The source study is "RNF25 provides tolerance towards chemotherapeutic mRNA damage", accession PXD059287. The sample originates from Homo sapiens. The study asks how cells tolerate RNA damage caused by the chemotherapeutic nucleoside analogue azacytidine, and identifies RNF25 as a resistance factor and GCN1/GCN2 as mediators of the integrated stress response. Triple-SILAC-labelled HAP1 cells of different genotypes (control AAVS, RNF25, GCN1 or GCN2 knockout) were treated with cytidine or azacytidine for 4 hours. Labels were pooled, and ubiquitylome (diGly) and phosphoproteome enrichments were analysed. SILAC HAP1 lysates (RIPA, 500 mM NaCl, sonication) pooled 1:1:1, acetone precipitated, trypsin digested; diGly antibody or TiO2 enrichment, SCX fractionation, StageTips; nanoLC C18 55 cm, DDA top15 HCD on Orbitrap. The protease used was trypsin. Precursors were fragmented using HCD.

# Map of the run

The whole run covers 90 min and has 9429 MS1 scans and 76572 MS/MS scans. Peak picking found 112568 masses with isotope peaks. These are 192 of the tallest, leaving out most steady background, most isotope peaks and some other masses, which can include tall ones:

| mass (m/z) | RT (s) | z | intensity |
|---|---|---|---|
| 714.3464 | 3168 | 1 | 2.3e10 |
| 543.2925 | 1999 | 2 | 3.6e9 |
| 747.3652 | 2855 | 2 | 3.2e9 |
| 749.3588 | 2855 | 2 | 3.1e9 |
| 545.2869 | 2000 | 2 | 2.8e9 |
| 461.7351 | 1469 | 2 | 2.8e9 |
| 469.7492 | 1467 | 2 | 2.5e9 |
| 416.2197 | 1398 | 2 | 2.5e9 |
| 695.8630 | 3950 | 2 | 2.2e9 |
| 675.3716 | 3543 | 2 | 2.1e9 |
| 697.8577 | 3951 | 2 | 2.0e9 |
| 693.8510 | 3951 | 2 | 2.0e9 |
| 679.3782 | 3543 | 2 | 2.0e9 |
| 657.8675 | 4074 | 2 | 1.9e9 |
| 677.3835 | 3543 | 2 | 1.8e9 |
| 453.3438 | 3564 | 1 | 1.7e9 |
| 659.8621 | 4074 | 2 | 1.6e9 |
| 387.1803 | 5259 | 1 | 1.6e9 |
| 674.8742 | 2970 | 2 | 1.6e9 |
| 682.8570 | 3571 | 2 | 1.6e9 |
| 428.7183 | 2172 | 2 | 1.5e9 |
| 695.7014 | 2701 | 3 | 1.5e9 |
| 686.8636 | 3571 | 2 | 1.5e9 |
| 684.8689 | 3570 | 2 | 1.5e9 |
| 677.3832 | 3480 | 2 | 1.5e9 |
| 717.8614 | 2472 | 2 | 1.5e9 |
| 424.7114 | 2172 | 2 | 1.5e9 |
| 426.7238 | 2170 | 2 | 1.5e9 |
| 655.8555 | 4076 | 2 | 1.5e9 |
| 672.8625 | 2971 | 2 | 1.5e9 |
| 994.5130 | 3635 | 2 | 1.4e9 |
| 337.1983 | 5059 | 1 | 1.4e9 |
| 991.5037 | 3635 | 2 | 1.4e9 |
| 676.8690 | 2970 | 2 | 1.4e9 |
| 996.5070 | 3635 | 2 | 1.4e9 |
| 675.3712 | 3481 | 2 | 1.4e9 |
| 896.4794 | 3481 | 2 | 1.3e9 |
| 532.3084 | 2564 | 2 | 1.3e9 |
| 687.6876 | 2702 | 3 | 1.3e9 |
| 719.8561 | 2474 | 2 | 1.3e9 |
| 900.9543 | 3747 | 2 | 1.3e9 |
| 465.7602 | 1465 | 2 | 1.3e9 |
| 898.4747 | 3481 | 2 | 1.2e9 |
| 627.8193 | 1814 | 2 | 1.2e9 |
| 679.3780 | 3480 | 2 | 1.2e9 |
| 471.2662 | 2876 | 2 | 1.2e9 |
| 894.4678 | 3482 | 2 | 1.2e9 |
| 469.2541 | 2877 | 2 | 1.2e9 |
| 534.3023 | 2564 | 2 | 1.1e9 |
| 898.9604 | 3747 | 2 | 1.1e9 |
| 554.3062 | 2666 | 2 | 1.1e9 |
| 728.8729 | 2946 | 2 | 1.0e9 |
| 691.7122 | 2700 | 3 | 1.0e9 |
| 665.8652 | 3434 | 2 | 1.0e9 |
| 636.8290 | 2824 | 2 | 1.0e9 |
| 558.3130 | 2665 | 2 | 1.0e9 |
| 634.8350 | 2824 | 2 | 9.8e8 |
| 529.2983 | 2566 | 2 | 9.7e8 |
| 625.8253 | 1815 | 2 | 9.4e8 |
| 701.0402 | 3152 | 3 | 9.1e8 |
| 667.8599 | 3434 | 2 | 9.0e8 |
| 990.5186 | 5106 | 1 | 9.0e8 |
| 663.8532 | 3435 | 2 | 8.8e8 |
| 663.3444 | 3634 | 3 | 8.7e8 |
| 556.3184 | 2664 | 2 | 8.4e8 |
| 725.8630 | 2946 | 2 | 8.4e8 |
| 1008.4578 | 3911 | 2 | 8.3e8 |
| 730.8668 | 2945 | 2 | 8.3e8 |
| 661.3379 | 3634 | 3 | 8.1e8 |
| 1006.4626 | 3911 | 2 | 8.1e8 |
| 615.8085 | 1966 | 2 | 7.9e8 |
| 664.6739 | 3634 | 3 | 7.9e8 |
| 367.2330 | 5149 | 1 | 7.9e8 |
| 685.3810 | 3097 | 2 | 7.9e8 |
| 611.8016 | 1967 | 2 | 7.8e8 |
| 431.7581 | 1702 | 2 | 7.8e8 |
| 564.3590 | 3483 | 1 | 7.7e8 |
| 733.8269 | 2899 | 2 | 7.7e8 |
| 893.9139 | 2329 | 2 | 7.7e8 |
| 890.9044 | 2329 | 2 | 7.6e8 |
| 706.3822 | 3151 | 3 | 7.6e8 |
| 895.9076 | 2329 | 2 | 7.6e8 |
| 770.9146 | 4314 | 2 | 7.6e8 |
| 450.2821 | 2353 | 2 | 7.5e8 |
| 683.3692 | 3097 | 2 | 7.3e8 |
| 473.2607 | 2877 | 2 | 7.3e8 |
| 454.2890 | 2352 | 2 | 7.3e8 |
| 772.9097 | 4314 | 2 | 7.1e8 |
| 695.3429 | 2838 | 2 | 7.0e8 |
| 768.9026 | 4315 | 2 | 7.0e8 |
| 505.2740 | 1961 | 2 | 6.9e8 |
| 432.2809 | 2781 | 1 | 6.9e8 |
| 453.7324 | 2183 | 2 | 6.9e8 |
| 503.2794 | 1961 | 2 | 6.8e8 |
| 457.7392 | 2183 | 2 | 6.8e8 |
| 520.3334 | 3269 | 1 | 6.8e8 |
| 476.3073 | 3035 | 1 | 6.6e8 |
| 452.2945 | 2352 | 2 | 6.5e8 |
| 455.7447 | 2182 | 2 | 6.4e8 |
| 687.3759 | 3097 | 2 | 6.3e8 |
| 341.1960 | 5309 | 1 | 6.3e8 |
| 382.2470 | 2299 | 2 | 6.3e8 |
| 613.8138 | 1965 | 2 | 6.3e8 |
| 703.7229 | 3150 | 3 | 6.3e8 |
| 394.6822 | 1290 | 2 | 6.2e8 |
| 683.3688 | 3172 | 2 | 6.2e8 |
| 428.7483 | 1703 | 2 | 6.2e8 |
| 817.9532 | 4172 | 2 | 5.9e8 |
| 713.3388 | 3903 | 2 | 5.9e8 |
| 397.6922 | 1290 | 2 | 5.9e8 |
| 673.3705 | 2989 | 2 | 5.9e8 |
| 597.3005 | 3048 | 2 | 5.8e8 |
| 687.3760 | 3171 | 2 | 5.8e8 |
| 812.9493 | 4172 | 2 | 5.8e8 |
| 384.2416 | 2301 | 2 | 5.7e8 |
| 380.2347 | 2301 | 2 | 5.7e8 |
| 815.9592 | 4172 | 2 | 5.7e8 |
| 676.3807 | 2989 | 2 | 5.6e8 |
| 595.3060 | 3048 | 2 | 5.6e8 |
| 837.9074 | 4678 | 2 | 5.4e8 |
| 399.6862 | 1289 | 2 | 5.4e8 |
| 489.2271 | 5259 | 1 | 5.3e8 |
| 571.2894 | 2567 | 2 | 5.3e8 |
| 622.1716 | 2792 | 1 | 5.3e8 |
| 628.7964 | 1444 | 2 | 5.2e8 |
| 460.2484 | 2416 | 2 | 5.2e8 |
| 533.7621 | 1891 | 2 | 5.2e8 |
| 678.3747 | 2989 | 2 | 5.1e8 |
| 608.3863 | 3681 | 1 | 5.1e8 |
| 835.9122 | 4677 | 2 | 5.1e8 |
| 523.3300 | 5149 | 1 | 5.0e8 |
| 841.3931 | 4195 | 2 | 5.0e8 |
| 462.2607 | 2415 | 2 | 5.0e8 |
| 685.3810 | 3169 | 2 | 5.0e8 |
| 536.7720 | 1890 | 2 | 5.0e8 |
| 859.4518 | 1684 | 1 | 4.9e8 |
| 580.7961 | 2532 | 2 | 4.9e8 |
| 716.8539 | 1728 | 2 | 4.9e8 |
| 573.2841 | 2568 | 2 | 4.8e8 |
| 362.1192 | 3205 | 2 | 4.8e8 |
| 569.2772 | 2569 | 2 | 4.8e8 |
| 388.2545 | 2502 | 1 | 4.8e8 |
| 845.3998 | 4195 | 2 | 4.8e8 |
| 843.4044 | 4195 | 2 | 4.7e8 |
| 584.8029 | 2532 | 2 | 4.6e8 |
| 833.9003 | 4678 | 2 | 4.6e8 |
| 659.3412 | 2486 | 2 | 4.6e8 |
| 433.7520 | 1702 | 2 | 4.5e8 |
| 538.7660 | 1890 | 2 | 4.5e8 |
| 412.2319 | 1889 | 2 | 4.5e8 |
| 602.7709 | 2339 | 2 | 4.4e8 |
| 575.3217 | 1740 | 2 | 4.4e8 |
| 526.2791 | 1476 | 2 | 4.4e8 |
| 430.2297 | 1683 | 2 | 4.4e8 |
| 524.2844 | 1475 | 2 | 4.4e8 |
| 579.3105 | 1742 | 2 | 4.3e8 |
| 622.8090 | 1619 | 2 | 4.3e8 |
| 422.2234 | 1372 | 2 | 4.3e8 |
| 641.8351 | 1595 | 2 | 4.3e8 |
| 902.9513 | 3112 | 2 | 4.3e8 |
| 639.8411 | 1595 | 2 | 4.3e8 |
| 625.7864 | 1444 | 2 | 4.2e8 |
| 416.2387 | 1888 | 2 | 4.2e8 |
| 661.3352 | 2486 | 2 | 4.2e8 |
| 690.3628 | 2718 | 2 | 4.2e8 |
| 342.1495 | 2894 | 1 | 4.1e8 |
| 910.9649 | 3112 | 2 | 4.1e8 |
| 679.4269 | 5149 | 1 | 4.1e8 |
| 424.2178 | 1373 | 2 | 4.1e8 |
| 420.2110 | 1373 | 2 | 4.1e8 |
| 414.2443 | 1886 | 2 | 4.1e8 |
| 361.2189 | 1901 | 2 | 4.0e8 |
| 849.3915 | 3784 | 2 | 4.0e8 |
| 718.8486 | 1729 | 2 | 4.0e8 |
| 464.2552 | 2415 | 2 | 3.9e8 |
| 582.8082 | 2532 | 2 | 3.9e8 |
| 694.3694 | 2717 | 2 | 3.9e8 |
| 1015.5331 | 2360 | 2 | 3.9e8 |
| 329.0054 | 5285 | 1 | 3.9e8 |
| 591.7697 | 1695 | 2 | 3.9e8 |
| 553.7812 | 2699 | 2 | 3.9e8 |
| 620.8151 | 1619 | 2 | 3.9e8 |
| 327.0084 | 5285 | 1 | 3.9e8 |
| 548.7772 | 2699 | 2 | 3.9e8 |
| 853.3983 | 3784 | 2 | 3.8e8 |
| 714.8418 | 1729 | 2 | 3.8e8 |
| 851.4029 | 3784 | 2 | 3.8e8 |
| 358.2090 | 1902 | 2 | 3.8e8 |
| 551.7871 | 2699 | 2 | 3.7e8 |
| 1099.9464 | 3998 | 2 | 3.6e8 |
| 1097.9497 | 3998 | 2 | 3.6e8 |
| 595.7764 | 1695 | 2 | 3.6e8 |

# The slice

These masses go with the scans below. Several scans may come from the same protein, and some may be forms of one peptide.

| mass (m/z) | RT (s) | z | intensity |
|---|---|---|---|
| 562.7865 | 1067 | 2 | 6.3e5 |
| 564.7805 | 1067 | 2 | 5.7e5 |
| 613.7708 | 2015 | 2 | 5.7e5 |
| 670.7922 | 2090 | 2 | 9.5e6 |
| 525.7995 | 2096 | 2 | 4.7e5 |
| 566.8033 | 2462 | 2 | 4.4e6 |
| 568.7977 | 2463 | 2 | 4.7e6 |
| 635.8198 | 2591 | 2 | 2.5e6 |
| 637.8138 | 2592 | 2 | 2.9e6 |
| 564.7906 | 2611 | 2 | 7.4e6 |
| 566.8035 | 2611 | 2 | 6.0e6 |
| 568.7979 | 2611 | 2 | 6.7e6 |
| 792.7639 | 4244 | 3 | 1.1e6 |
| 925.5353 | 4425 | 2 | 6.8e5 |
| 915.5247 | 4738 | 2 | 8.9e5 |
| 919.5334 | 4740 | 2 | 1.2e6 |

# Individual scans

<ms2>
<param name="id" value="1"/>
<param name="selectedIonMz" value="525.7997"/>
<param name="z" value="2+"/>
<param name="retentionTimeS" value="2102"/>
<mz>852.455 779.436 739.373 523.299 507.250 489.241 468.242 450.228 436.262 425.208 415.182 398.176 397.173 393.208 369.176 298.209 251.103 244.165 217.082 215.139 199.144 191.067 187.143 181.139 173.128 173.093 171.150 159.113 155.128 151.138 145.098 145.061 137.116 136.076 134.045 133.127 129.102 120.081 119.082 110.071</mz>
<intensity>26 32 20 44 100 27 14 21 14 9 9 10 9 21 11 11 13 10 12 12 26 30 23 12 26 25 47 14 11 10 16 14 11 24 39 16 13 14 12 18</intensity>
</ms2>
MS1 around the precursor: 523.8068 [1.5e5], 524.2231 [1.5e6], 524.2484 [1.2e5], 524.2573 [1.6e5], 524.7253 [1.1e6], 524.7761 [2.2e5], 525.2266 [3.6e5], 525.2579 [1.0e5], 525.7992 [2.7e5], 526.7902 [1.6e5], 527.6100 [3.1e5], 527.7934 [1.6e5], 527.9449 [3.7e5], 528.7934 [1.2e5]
Assignments: 181.139 -> y1 +R[Label:13C(6)] | 436.262 -> y4 +PSA | 779.436 -> y7 +TEL | 173.093 -> b2 +TA | 852.455 -> b9-H2O | 145.098 -> a2 | 244.165 -> a3
Best candidate: TAVTELPSAR[Label:13C(6)], toss-up, 60%
From: Zinc finger MYM-type protein 6 (ZMYM6, O95789), if the peptide is right

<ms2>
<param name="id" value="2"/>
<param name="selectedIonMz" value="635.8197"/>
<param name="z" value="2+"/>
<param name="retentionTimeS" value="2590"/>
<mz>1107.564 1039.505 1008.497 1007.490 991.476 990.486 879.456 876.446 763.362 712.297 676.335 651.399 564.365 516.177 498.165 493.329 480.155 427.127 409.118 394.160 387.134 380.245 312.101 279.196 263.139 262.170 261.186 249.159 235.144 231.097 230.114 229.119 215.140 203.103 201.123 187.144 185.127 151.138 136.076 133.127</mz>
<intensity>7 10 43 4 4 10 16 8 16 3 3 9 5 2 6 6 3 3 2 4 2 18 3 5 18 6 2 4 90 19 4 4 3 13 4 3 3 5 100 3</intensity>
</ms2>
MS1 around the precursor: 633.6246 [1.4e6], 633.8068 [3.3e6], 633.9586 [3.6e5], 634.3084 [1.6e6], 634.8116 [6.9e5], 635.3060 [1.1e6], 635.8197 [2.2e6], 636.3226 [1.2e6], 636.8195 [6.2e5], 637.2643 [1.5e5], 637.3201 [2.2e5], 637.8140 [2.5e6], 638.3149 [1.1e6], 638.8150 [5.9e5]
Assignments: 151.138 -> y1 +K[+4.0251] | 279.196 -> y2 +Q | 380.245 -> y3 +T | 493.329 -> y4 +L | 564.365 -> y5 +A | 651.399 -> y6 +S | 879.456 -> y7 +C[+125.0477] | 1008.497 -> y8 +E | 1107.564 -> y9 +V | 263.139 -> b2 +YV | 133.127 -> y1-H2O | 261.186 -> y2-H2O | 262.170 -> y2-NH3 | 990.486 -> y8-H2O | 991.476 -> y8-NH3 | 235.144 -> a2 | 185.127 -> internal AL | 187.144 -> internal LT-CO | 201.123 -> internal VE-CO | 215.140 -> internal LT | 229.119 -> internal VE | 230.114 -> internal TQ | 387.134 -> internal C[+125.0477]SA | 516.177 -> internal EC[+125.0477]SA | 136.076 -> Imm-Y
Best candidate: YVEC[+125.0477]SALTQK[+4.0251], very likely, 90%
From: Cell division control protein 42 homolog (CDC42, P60953) (or a close relative)

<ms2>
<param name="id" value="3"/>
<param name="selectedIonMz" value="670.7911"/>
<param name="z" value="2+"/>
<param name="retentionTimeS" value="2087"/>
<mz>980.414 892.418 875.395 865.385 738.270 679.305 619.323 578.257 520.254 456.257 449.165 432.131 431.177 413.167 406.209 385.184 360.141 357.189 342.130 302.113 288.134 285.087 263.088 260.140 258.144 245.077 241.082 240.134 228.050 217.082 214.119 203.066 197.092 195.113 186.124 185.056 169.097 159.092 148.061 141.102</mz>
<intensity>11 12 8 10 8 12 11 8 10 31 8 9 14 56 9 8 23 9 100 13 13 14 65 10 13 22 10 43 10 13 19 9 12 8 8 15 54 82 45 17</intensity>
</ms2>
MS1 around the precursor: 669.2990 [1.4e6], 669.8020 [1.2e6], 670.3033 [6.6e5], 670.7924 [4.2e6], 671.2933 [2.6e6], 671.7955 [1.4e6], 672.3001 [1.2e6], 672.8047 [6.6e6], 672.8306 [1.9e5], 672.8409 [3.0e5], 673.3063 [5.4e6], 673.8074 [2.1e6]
Assignments: 148.061 -> y1 +E | 263.088 -> y2 +D | 449.165 -> y3 +W | 214.119 -> b2 +VN | 456.257 -> b3 +K[GG] | 619.323 -> b4 +Y | 892.418 -> b7 +GDT | 245.077 -> y2-H2O | 197.092 -> b2-NH3 | 875.395 -> b7-NH3 | 186.124 -> a2 | 520.254 -> internal NK[GG]Y | 578.257 -> internal K[GG]YGD | 159.092 -> Imm-W
Best candidate: VNK[GG]YGDTWDE, near certain, 99%
From: OCIA domain-containing protein 1 (OCIAD1, Q9NX40)

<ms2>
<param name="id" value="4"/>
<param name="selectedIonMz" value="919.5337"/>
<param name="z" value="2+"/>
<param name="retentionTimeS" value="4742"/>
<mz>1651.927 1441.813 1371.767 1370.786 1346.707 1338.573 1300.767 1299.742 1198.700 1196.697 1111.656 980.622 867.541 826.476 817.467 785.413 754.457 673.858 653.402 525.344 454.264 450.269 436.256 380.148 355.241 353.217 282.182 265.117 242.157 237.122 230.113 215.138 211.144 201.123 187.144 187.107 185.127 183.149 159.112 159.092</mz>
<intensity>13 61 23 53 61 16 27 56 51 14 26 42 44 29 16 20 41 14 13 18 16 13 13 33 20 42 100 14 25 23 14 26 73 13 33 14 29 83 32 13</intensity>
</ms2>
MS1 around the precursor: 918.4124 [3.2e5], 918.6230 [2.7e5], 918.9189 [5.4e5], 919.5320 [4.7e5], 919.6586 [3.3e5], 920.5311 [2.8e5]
Assignments: 242.157 -> y2 +SK[Label:13C(6)15N(2)] | 355.241 -> y3 +I | 525.344 -> y5 +GL | 653.402 -> y6 +Q | 754.457 -> y7 +T | 867.541 -> y8 +I | 980.622 -> y9 +L | 1111.656 -> y10 +M | 1198.700 -> y11 +S | 1299.742 -> y12 +T | 1370.786 -> y13 +A | 1441.813 -> y14 +A | 1651.927 -> y16 +PL | 826.476 -> y16++ | 187.107 -> b2 +SV | 817.467 -> y16-H2O++ | 450.269 -> b5-H2O | 159.112 -> a2 | 183.149 -> internal PL-CO | 185.127 -> internal LA | 187.144 -> internal IT-CO | 201.123 -> internal IS | 211.144 -> internal PL | 215.138 -> internal IT | 230.113 -> internal TQ | 282.182 -> internal PLA | 353.217 -> internal PLAA | 454.264 -> internal PLAAT
Best candidate: SVPLAATSMLITQGLISK[Label:13C(6)15N(2)], near certain, 99%
From: OCIA domain-containing protein 1 (OCIAD1, Q9NX40)

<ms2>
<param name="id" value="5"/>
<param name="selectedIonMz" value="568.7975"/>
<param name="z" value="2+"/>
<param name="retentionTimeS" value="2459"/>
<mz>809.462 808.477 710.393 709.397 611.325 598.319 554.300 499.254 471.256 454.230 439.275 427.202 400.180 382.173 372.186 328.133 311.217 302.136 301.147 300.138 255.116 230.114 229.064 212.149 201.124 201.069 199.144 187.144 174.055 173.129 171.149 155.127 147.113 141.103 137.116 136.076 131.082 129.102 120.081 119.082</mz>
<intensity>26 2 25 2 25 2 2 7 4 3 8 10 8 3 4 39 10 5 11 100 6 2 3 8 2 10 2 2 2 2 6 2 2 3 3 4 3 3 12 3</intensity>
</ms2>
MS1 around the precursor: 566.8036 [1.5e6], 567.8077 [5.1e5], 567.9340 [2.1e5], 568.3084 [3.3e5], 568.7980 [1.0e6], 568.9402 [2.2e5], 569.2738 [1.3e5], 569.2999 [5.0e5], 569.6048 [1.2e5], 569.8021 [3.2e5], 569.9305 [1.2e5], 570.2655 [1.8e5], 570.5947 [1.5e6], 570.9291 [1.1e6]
Assignments: 155.127 -> y1 +K[+8.0142] | 212.149 -> y2 +G | 311.217 -> y3 +V | 439.275 -> y5 +GA | 554.300 -> y6 +D | 611.325 -> y7 +G | 710.393 -> y8 +V | 809.462 -> y9 +V | 328.133 -> b2 +C[+125.0477]V | 427.202 -> b3 +V | 137.116 -> y1-H2O | 201.069 -> a1 | 300.138 -> a2 | 171.149 -> internal VV-CO | 199.144 -> internal VV
Best candidate: C[+125.0477]VVVGDGAVGK[+8.0142], very likely, 90%
From: Cell division control protein 42 homolog (CDC42, P60953) (or a close relative)

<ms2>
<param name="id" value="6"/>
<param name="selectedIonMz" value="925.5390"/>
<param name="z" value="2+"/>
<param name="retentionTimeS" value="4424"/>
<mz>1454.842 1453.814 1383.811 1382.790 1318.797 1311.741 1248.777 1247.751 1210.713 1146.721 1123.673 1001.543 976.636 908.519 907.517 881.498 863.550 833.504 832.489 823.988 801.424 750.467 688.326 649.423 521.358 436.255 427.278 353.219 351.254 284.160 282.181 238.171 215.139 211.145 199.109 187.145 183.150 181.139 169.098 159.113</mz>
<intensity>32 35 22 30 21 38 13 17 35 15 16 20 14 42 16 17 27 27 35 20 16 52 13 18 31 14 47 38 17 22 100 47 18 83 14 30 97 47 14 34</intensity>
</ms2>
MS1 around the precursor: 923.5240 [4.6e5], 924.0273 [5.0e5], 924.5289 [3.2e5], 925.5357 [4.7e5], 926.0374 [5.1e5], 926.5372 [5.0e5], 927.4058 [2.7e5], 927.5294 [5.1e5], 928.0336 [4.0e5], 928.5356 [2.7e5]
Against scan 4, this peptide measures about 12.01 Da heavier. Moved by the same mass: that scan's y10 to 1123.673, y11 to 1210.713, y12 to 1311.741, y13 to 1382.790, y14 to 1453.814.
Assignments: 238.171 -> y2 +SK[Label:2H(4)] | 351.254 -> y3 +I | 521.358 -> y5 +GL | 649.423 -> y6 +Q | 750.467 -> y7 +T | 863.550 -> y8 +I | 976.636 -> y9 +L | 1123.673 -> y10 +M[Oxidation] | 1210.713 -> y11 +S | 1311.741 -> y12 +T | 1382.790 -> y13 +A | 1453.814 -> y14 +A | 832.489 -> y16++ +PL | 284.160 -> b3 +SVP | 1247.751 -> y12-CH4SO | 1318.797 -> y13-CH4SO | 169.098 -> b2-H2O | 159.113 -> a2 | 282.181 -> internal PLA | 353.219 -> internal PLAA
Best candidate: SVPLAATSM[Oxidation]LITQGLISK[Label:2H(4)], near certain, 99%
From: OCIA domain-containing protein 1 (OCIAD1, Q9NX40)

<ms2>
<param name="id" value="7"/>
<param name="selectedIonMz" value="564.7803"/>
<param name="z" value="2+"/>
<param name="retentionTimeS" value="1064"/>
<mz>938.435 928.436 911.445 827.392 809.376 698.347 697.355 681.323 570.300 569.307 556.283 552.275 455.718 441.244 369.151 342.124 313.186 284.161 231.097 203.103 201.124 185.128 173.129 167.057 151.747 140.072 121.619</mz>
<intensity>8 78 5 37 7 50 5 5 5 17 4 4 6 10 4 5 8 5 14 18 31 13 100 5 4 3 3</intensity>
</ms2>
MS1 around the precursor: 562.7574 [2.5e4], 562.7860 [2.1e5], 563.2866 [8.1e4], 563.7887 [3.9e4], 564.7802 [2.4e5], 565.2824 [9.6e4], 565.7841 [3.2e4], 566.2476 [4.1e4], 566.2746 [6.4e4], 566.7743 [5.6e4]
Assignments: 185.128 -> y1 +R[Label:13C(6)15N(4)] | 313.186 -> y2 +Q | 441.244 -> y3 +Q | 569.307 -> y4 +Q | 698.347 -> y5 +E | 827.392 -> y6 +E | 928.436 -> y7 +T | 201.124 -> b2 +SL | 552.275 -> y4-NH3 | 681.323 -> y5-NH3 | 809.376 -> y6-H2O | 455.718 -> y7-H2O++ | 284.161 -> b3-H2O | 173.129 -> a2 | 203.103 -> internal TE-CO | 231.097 -> internal TE
Best candidate: SLTEEQQQR[Label:13C(6)15N(4)], near certain, 99%
From: TIMELESS-interacting protein (TIPIN, Q9BVW5)

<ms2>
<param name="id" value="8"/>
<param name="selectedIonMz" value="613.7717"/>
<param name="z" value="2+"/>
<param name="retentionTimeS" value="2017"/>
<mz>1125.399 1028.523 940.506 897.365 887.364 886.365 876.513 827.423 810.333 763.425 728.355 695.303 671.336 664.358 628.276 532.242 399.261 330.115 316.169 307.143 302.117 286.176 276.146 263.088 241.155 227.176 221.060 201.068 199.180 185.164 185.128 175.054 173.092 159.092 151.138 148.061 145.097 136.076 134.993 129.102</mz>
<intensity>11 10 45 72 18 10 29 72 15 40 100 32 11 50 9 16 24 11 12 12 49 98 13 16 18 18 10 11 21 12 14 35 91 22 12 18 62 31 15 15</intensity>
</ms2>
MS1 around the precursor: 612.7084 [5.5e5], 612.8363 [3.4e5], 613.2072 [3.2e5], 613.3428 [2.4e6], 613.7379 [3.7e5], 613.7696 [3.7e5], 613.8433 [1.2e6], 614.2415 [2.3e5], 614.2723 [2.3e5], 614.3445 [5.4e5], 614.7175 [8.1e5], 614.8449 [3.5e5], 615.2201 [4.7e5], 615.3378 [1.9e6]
Assignments: 148.061 -> y1 +E | 263.088 -> y2 +D | 136.076 -> Imm-Y | 159.092 -> Imm-W
Best candidate: VNKYGDTWDE, toss-up, 60%
From: OCIA domain-containing protein 1 (OCIAD1, Q9NX40), if the peptide is right

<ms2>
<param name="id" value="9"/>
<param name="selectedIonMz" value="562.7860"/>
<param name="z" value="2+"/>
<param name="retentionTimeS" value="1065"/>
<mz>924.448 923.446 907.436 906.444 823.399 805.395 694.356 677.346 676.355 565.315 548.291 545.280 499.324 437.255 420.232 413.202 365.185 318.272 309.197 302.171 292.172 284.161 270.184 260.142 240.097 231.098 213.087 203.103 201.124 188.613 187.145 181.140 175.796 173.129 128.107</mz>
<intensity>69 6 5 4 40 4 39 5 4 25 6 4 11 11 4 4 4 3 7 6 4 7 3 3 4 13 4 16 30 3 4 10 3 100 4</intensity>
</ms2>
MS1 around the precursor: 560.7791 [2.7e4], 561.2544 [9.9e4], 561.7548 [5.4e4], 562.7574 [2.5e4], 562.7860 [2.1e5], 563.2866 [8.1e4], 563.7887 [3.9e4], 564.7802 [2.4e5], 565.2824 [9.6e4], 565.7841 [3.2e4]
Against scan 7, the neutral mass is about 3.99 Da lighter. Recurring here: that scan's b2. Shifted by that mass: that scan's y1 to 181.140, y2 to 309.197, y3 to 437.255, y4 to 565.315, y5 to 694.356.
Assignments: 181.140 -> y1 +R[Label:13C(6)] | 309.197 -> y2 +Q | 437.255 -> y3 +Q | 565.315 -> y4 +Q | 694.356 -> y5 +E | 823.399 -> y6 +E | 924.448 -> y7 +T | 201.124 -> b2 +SL | 302.171 -> b3 +T | 292.172 -> y2-NH3 | 420.232 -> y3-NH3 | 548.291 -> y4-NH3 | 805.395 -> y6-H2O | 906.444 -> y7-H2O | 284.161 -> b3-H2O | 413.202 -> b4-H2O | 173.129 -> a2 | 203.103 -> internal TE-CO | 213.087 -> internal TE-H2O | 231.098 -> internal TE
Best candidate: SLTEEQQQR[Label:13C(6)], near certain, 99%
From: TIMELESS-interacting protein (TIPIN, Q9BVW5)

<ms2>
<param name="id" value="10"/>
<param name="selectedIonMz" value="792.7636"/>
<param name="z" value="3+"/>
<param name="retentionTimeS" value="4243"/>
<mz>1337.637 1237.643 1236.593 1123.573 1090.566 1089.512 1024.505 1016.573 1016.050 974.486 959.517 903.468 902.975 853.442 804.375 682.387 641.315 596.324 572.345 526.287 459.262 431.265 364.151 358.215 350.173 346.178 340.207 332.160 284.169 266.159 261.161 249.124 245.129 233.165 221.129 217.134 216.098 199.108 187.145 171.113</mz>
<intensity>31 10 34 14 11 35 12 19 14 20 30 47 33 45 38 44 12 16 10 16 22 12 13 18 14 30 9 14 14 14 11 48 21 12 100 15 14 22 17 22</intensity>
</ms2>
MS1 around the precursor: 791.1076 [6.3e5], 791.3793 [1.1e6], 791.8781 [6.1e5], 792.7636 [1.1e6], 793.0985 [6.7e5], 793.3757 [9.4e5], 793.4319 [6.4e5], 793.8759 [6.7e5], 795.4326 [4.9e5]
Assignments: 284.169 -> y2 +EK[Label:13C(6)15N(2)] | 682.387 -> y6 | 596.324 -> y10++ | 853.442 -> y15++ | 902.975 -> y16++ +V | 959.517 -> y17++ +L | 1016.050 -> y18++ +L | 199.108 -> b2 +TP | 346.178 -> b3 +F | 459.262 -> b4 +L | 572.345 -> b5 +L | 266.159 -> y2-H2O | 171.113 -> a2 | 431.265 -> a4 | 358.215 -> internal PFL
Best candidate: TPFLLVGTQIDLR[Label:13C(6)15N(4)]DDPSTIEK[Label:13C(6)15N(2)], very likely, 90%
From: Cell division control protein 42 homolog (CDC42, P60953)

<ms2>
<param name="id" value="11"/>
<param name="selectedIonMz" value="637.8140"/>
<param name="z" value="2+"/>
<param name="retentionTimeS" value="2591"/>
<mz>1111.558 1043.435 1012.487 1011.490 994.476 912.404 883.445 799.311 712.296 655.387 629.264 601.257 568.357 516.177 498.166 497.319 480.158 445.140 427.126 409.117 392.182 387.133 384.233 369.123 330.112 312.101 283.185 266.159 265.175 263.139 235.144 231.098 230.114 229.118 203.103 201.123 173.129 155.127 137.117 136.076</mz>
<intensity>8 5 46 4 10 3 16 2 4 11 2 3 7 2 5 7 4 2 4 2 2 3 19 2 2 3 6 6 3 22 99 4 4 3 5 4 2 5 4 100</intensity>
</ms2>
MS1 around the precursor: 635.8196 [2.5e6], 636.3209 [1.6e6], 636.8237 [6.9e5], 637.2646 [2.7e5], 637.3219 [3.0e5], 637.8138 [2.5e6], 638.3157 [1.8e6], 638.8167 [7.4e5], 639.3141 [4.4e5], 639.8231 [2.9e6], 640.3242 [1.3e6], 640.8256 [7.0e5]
Compared with scan 2, the neutral mass is about 3.99 Da heavier. The peaks in common include that scan's b2. Shifted by that mass: scan 2's y1 to 155.127, y2 to 283.185, y3 to 384.233, y4 to 497.319, y5 to 568.357.
Assignments: 155.127 -> y1 +K[+8.0142] | 283.185 -> y2 +Q | 384.233 -> y3 +T | 497.319 -> y4 +L | 568.357 -> y5 +A | 655.387 -> y6 +S | 883.445 -> y7 +C[+125.0477] | 1012.487 -> y8 +E | 1111.558 -> y9 +V | 263.139 -> b2 +YV | 392.182 -> b3 +E | 137.117 -> y1-H2O | 265.175 -> y2-H2O | 266.159 -> y2-NH3 | 994.476 -> y8-H2O | 235.144 -> a2 | 201.123 -> internal VE-CO | 229.118 -> internal VE | 230.114 -> internal TQ | 369.123 -> internal C[+125.0477]SA-H2O | 387.133 -> internal C[+125.0477]SA | 427.126 -> internal EC[+125.0477]S-H2O | 445.140 -> internal EC[+125.0477]S | 516.177 -> internal EC[+125.0477]SA | 136.076 -> Imm-Y
Best candidate: YVEC[+125.0477]SALTQK[+8.0142], very likely, 90%
From: Cell division control protein 42 homolog (CDC42, P60953) (or a close relative)

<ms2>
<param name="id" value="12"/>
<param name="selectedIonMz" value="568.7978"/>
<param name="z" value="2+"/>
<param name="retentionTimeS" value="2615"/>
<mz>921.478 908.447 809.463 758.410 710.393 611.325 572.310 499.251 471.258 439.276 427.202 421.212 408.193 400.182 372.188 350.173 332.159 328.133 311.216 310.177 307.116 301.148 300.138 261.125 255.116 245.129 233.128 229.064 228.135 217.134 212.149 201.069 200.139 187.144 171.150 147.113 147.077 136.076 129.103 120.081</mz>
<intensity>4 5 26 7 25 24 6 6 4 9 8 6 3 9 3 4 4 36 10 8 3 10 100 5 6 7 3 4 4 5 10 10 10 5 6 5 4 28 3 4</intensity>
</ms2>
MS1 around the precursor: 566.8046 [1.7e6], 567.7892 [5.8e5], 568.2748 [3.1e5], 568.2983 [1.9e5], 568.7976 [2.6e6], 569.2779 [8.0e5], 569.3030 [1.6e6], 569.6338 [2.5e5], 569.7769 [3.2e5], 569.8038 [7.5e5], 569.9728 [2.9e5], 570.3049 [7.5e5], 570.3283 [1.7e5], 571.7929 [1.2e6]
Same precursor as scan 5, but 3 min later. Recurring here: that scan's b2, b3, y2, y3, y5, y7, y8 and y9.
Assignments: 212.149 -> y2 +GK[+8.0142] | 311.216 -> y3 +V | 439.276 -> y5 +GA | 611.325 -> y7 +GD | 710.393 -> y8 +V | 809.463 -> y9 +V | 328.133 -> b2 +C[+125.0477]V | 427.202 -> b3 +V | 201.069 -> a1 | 300.138 -> a2 | 228.135 -> internal GAV
Best candidate: C[+125.0477]VVVGDGAVGK[+8.0142], very likely, 90%
From: Cell division control protein 42 homolog (CDC42, P60953) (or a close relative)

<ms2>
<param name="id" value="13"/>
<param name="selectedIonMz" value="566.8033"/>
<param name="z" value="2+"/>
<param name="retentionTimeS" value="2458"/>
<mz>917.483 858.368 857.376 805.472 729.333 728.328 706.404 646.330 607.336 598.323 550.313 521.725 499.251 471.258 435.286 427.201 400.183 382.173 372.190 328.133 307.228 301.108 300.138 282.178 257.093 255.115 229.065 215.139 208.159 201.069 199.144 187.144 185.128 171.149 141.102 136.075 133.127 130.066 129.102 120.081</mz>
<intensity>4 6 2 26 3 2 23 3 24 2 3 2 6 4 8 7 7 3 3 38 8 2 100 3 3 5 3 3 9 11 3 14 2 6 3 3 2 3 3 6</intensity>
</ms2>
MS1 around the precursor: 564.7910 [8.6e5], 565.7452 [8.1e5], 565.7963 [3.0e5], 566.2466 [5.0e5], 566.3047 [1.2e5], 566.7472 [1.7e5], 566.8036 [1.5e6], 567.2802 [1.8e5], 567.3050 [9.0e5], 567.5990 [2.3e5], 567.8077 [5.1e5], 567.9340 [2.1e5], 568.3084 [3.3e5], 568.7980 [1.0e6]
Compared with scan 5, the neutral mass is about 3.99 Da lighter. The peaks in common include that scan's b2 and b3. Shifted by that mass: scan 5's y2 to 208.159, y3 to 307.228, y5 to 435.286, y6 to 550.313, y7 to 607.336.
Assignments: 208.159 -> y2 +GK[+4.0251] | 307.228 -> y3 +V | 435.286 -> y5 +GA | 550.313 -> y6 +D | 607.336 -> y7 +G | 706.404 -> y8 +V | 805.472 -> y9 +V | 328.133 -> b2 +C[+125.0477]V | 427.201 -> b3 +V | 133.127 -> y1-H2O | 201.069 -> a1 | 300.138 -> a2 | 171.149 -> internal VV-CO | 199.144 -> internal VV
Best candidate: C[+125.0477]VVVGDGAVGK[+4.0251], very likely, 90%
From: Cell division control protein 42 homolog (CDC42, P60953) (or a close relative)

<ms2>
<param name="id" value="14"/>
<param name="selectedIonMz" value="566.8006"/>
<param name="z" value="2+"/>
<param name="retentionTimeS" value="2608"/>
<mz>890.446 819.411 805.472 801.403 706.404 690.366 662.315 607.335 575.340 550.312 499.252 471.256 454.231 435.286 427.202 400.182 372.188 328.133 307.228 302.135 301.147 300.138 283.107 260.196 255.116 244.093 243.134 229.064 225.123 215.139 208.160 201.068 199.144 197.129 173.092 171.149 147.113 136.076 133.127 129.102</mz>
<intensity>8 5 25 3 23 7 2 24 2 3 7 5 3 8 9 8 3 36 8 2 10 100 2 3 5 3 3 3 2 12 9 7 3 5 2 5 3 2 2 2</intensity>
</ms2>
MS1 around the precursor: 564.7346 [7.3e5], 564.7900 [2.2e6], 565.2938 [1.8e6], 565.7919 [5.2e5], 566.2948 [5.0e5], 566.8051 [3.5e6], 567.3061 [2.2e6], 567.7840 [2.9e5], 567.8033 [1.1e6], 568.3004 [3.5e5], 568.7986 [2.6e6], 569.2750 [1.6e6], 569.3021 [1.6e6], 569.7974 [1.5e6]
Same precursor as scan 13, but 3 min later. Shared peaks include that scan's b3, y2, y3, y5, y6, y7, y8 and y9.
Assignments: 208.160 -> y2 +GK[+4.0251] | 307.228 -> y3 +V | 435.286 -> y5 +GA | 550.312 -> y6 +D | 607.335 -> y7 +G | 706.404 -> y8 +V | 805.472 -> y9 +V | 328.133 -> b2 +C[+125.0477]V | 427.202 -> b3 +V | 133.127 -> y1-H2O | 201.068 -> a1 | 300.138 -> a2 | 171.149 -> internal VV-CO | 199.144 -> internal VV | 244.093 -> internal DGA
Best candidate: C[+125.0477]VVVGDGAVGK[+4.0251], very likely, 90%
From: Cell division control protein 42 homolog (CDC42, P60953) (or a close relative)

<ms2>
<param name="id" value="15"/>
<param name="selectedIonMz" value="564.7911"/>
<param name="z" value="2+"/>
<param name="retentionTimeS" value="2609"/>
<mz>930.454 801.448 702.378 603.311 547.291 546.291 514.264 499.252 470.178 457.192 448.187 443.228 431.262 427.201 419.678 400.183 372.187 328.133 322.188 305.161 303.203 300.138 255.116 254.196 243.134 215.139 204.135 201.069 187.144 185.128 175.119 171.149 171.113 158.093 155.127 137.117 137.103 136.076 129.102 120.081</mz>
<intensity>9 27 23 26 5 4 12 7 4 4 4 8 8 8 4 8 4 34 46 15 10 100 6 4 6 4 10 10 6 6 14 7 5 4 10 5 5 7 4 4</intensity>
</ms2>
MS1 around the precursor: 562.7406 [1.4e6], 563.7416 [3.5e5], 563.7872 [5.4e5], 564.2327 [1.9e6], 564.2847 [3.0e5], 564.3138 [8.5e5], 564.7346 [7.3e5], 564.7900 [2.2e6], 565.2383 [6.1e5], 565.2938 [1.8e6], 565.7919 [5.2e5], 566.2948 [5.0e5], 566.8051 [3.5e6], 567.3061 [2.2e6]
Relative to scan 14, this peptide measures about 4.02 Da lighter. Shared peaks include scan 14's b2 and b3. Moved by the same mass: scan 14's y2 to 204.135, y3 to 303.203, y5 to 431.262, y6 to 546.291, y7 to 603.311.
Assignments: 204.135 -> y2 +GK | 303.203 -> y3 +V | 431.262 -> y5 +GA | 546.291 -> y6 +D | 603.311 -> y7 +G | 702.378 -> y8 +V | 801.448 -> y9 +V | 328.133 -> b2 +C[+125.0477]V | 427.201 -> b3 +V | 129.102 -> y1-H2O | 201.069 -> a1 | 300.138 -> a2 | 171.113 -> internal AV
Best candidate: C[+125.0477]VVVGDGAVGK, very likely, 90%
From: Cell division control protein 42 homolog (CDC42, P60953) (or a close relative)

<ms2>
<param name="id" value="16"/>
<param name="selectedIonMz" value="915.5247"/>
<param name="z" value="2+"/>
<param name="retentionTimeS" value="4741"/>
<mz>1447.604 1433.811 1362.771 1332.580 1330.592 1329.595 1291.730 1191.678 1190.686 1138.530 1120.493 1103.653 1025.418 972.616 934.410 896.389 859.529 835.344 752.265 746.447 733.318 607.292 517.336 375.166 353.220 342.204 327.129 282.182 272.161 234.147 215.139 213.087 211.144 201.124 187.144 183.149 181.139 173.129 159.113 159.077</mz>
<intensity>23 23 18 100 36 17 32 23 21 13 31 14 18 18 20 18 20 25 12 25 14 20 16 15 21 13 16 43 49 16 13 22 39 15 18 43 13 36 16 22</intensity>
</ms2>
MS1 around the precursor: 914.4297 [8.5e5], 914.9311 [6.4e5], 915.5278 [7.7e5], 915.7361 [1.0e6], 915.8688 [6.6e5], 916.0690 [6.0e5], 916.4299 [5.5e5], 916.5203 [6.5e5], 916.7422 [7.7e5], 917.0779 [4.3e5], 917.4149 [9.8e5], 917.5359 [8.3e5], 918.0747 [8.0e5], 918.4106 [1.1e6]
Compared with scan 4, this peptide measures about 8.02 Da lighter. Moved by the same mass: that scan's y5 to 517.336, y7 to 746.447, y8 to 859.529, y9 to 972.616, y10 to 1103.653.
Assignments: 234.147 -> y2 +SK | 517.336 -> y5 +GLI | 746.447 -> y7 +TQ | 859.529 -> y8 +I | 972.616 -> y9 +L | 1103.653 -> y10 +M | 1190.686 -> y11 +S | 1291.730 -> y12 +T | 1362.771 -> y13 +A | 1433.811 -> y14 +A | 159.113 -> a2 | 282.182 -> internal PLA | 353.220 -> internal PLAA
Best candidate: SVPLAATSMLITQGLISK, near certain, 99%
From: OCIA domain-containing protein 1 (OCIAD1, Q9NX40)

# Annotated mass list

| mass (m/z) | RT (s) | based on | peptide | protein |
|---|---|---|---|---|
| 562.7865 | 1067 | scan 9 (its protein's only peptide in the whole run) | SLTEEQQQR[Label:13C(6)] | TIPIN (rests on one peptide) |
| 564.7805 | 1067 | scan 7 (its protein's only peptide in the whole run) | SLTEEQQQR[Label:13C(6)15N(4)] | TIPIN (rests on one peptide) |
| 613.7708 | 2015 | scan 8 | VNKYGDTWDE (uncertain) | OCIAD1, if the peptide is right |
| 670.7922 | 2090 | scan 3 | VNK[GG]YGDTWDE | OCIAD1 |
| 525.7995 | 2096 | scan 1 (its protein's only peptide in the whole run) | TAVTELPSAR[Label:13C(6)] (uncertain) | ZMYM6, if the peptide is right (rests on one peptide) |
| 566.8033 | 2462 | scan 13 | C[+125.0477]VVVGDGAVGK[+4.0251] | CDC42 (or a close relative) |
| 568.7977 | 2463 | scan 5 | C[+125.0477]VVVGDGAVGK[+8.0142] | CDC42 (or a close relative) |
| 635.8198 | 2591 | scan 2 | YVEC[+125.0477]SALTQK[+4.0251] | CDC42 (or a close relative) |
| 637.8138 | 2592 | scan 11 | YVEC[+125.0477]SALTQK[+8.0142] | CDC42 (or a close relative) |
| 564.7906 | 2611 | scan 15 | C[+125.0477]VVVGDGAVGK | CDC42 (or a close relative) |
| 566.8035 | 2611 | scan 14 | C[+125.0477]VVVGDGAVGK[+4.0251] | CDC42 (or a close relative) |
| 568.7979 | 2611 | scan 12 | C[+125.0477]VVVGDGAVGK[+8.0142] | CDC42 (or a close relative) |
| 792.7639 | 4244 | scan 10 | TPFLLVGTQIDLR[Label:13C(6)15N(4)]DDPSTIEK[Label:13C(6)15N(2)] | CDC42 |
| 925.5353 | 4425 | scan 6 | SVPLAATSM[Oxidation]LITQGLISK[Label:2H(4)] | OCIAD1 |
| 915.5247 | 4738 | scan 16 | SVPLAATSMLITQGLISK | OCIAD1 |
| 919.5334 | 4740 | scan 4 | SVPLAATSMLITQGLISK[Label:13C(6)15N(2)] | OCIAD1 |

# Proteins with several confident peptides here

- Scans 2, 5, 10, 11, 12, 13, 14 and 15: 3 peptides of Cell division control protein 42 homolog (CDC42, P60953). These scans cover residues 6-16, 108-128 and 154-163 of its 191 residues. 2 of the peptides could also come from a close relative.
- Scans 3, 4, 6 and 16: 2 peptides of OCIA domain-containing protein 1 (OCIAD1, Q9NX40). These scans cover residues 47-64 and 236-245 of its 245 residues. Scan 8 may belong here too.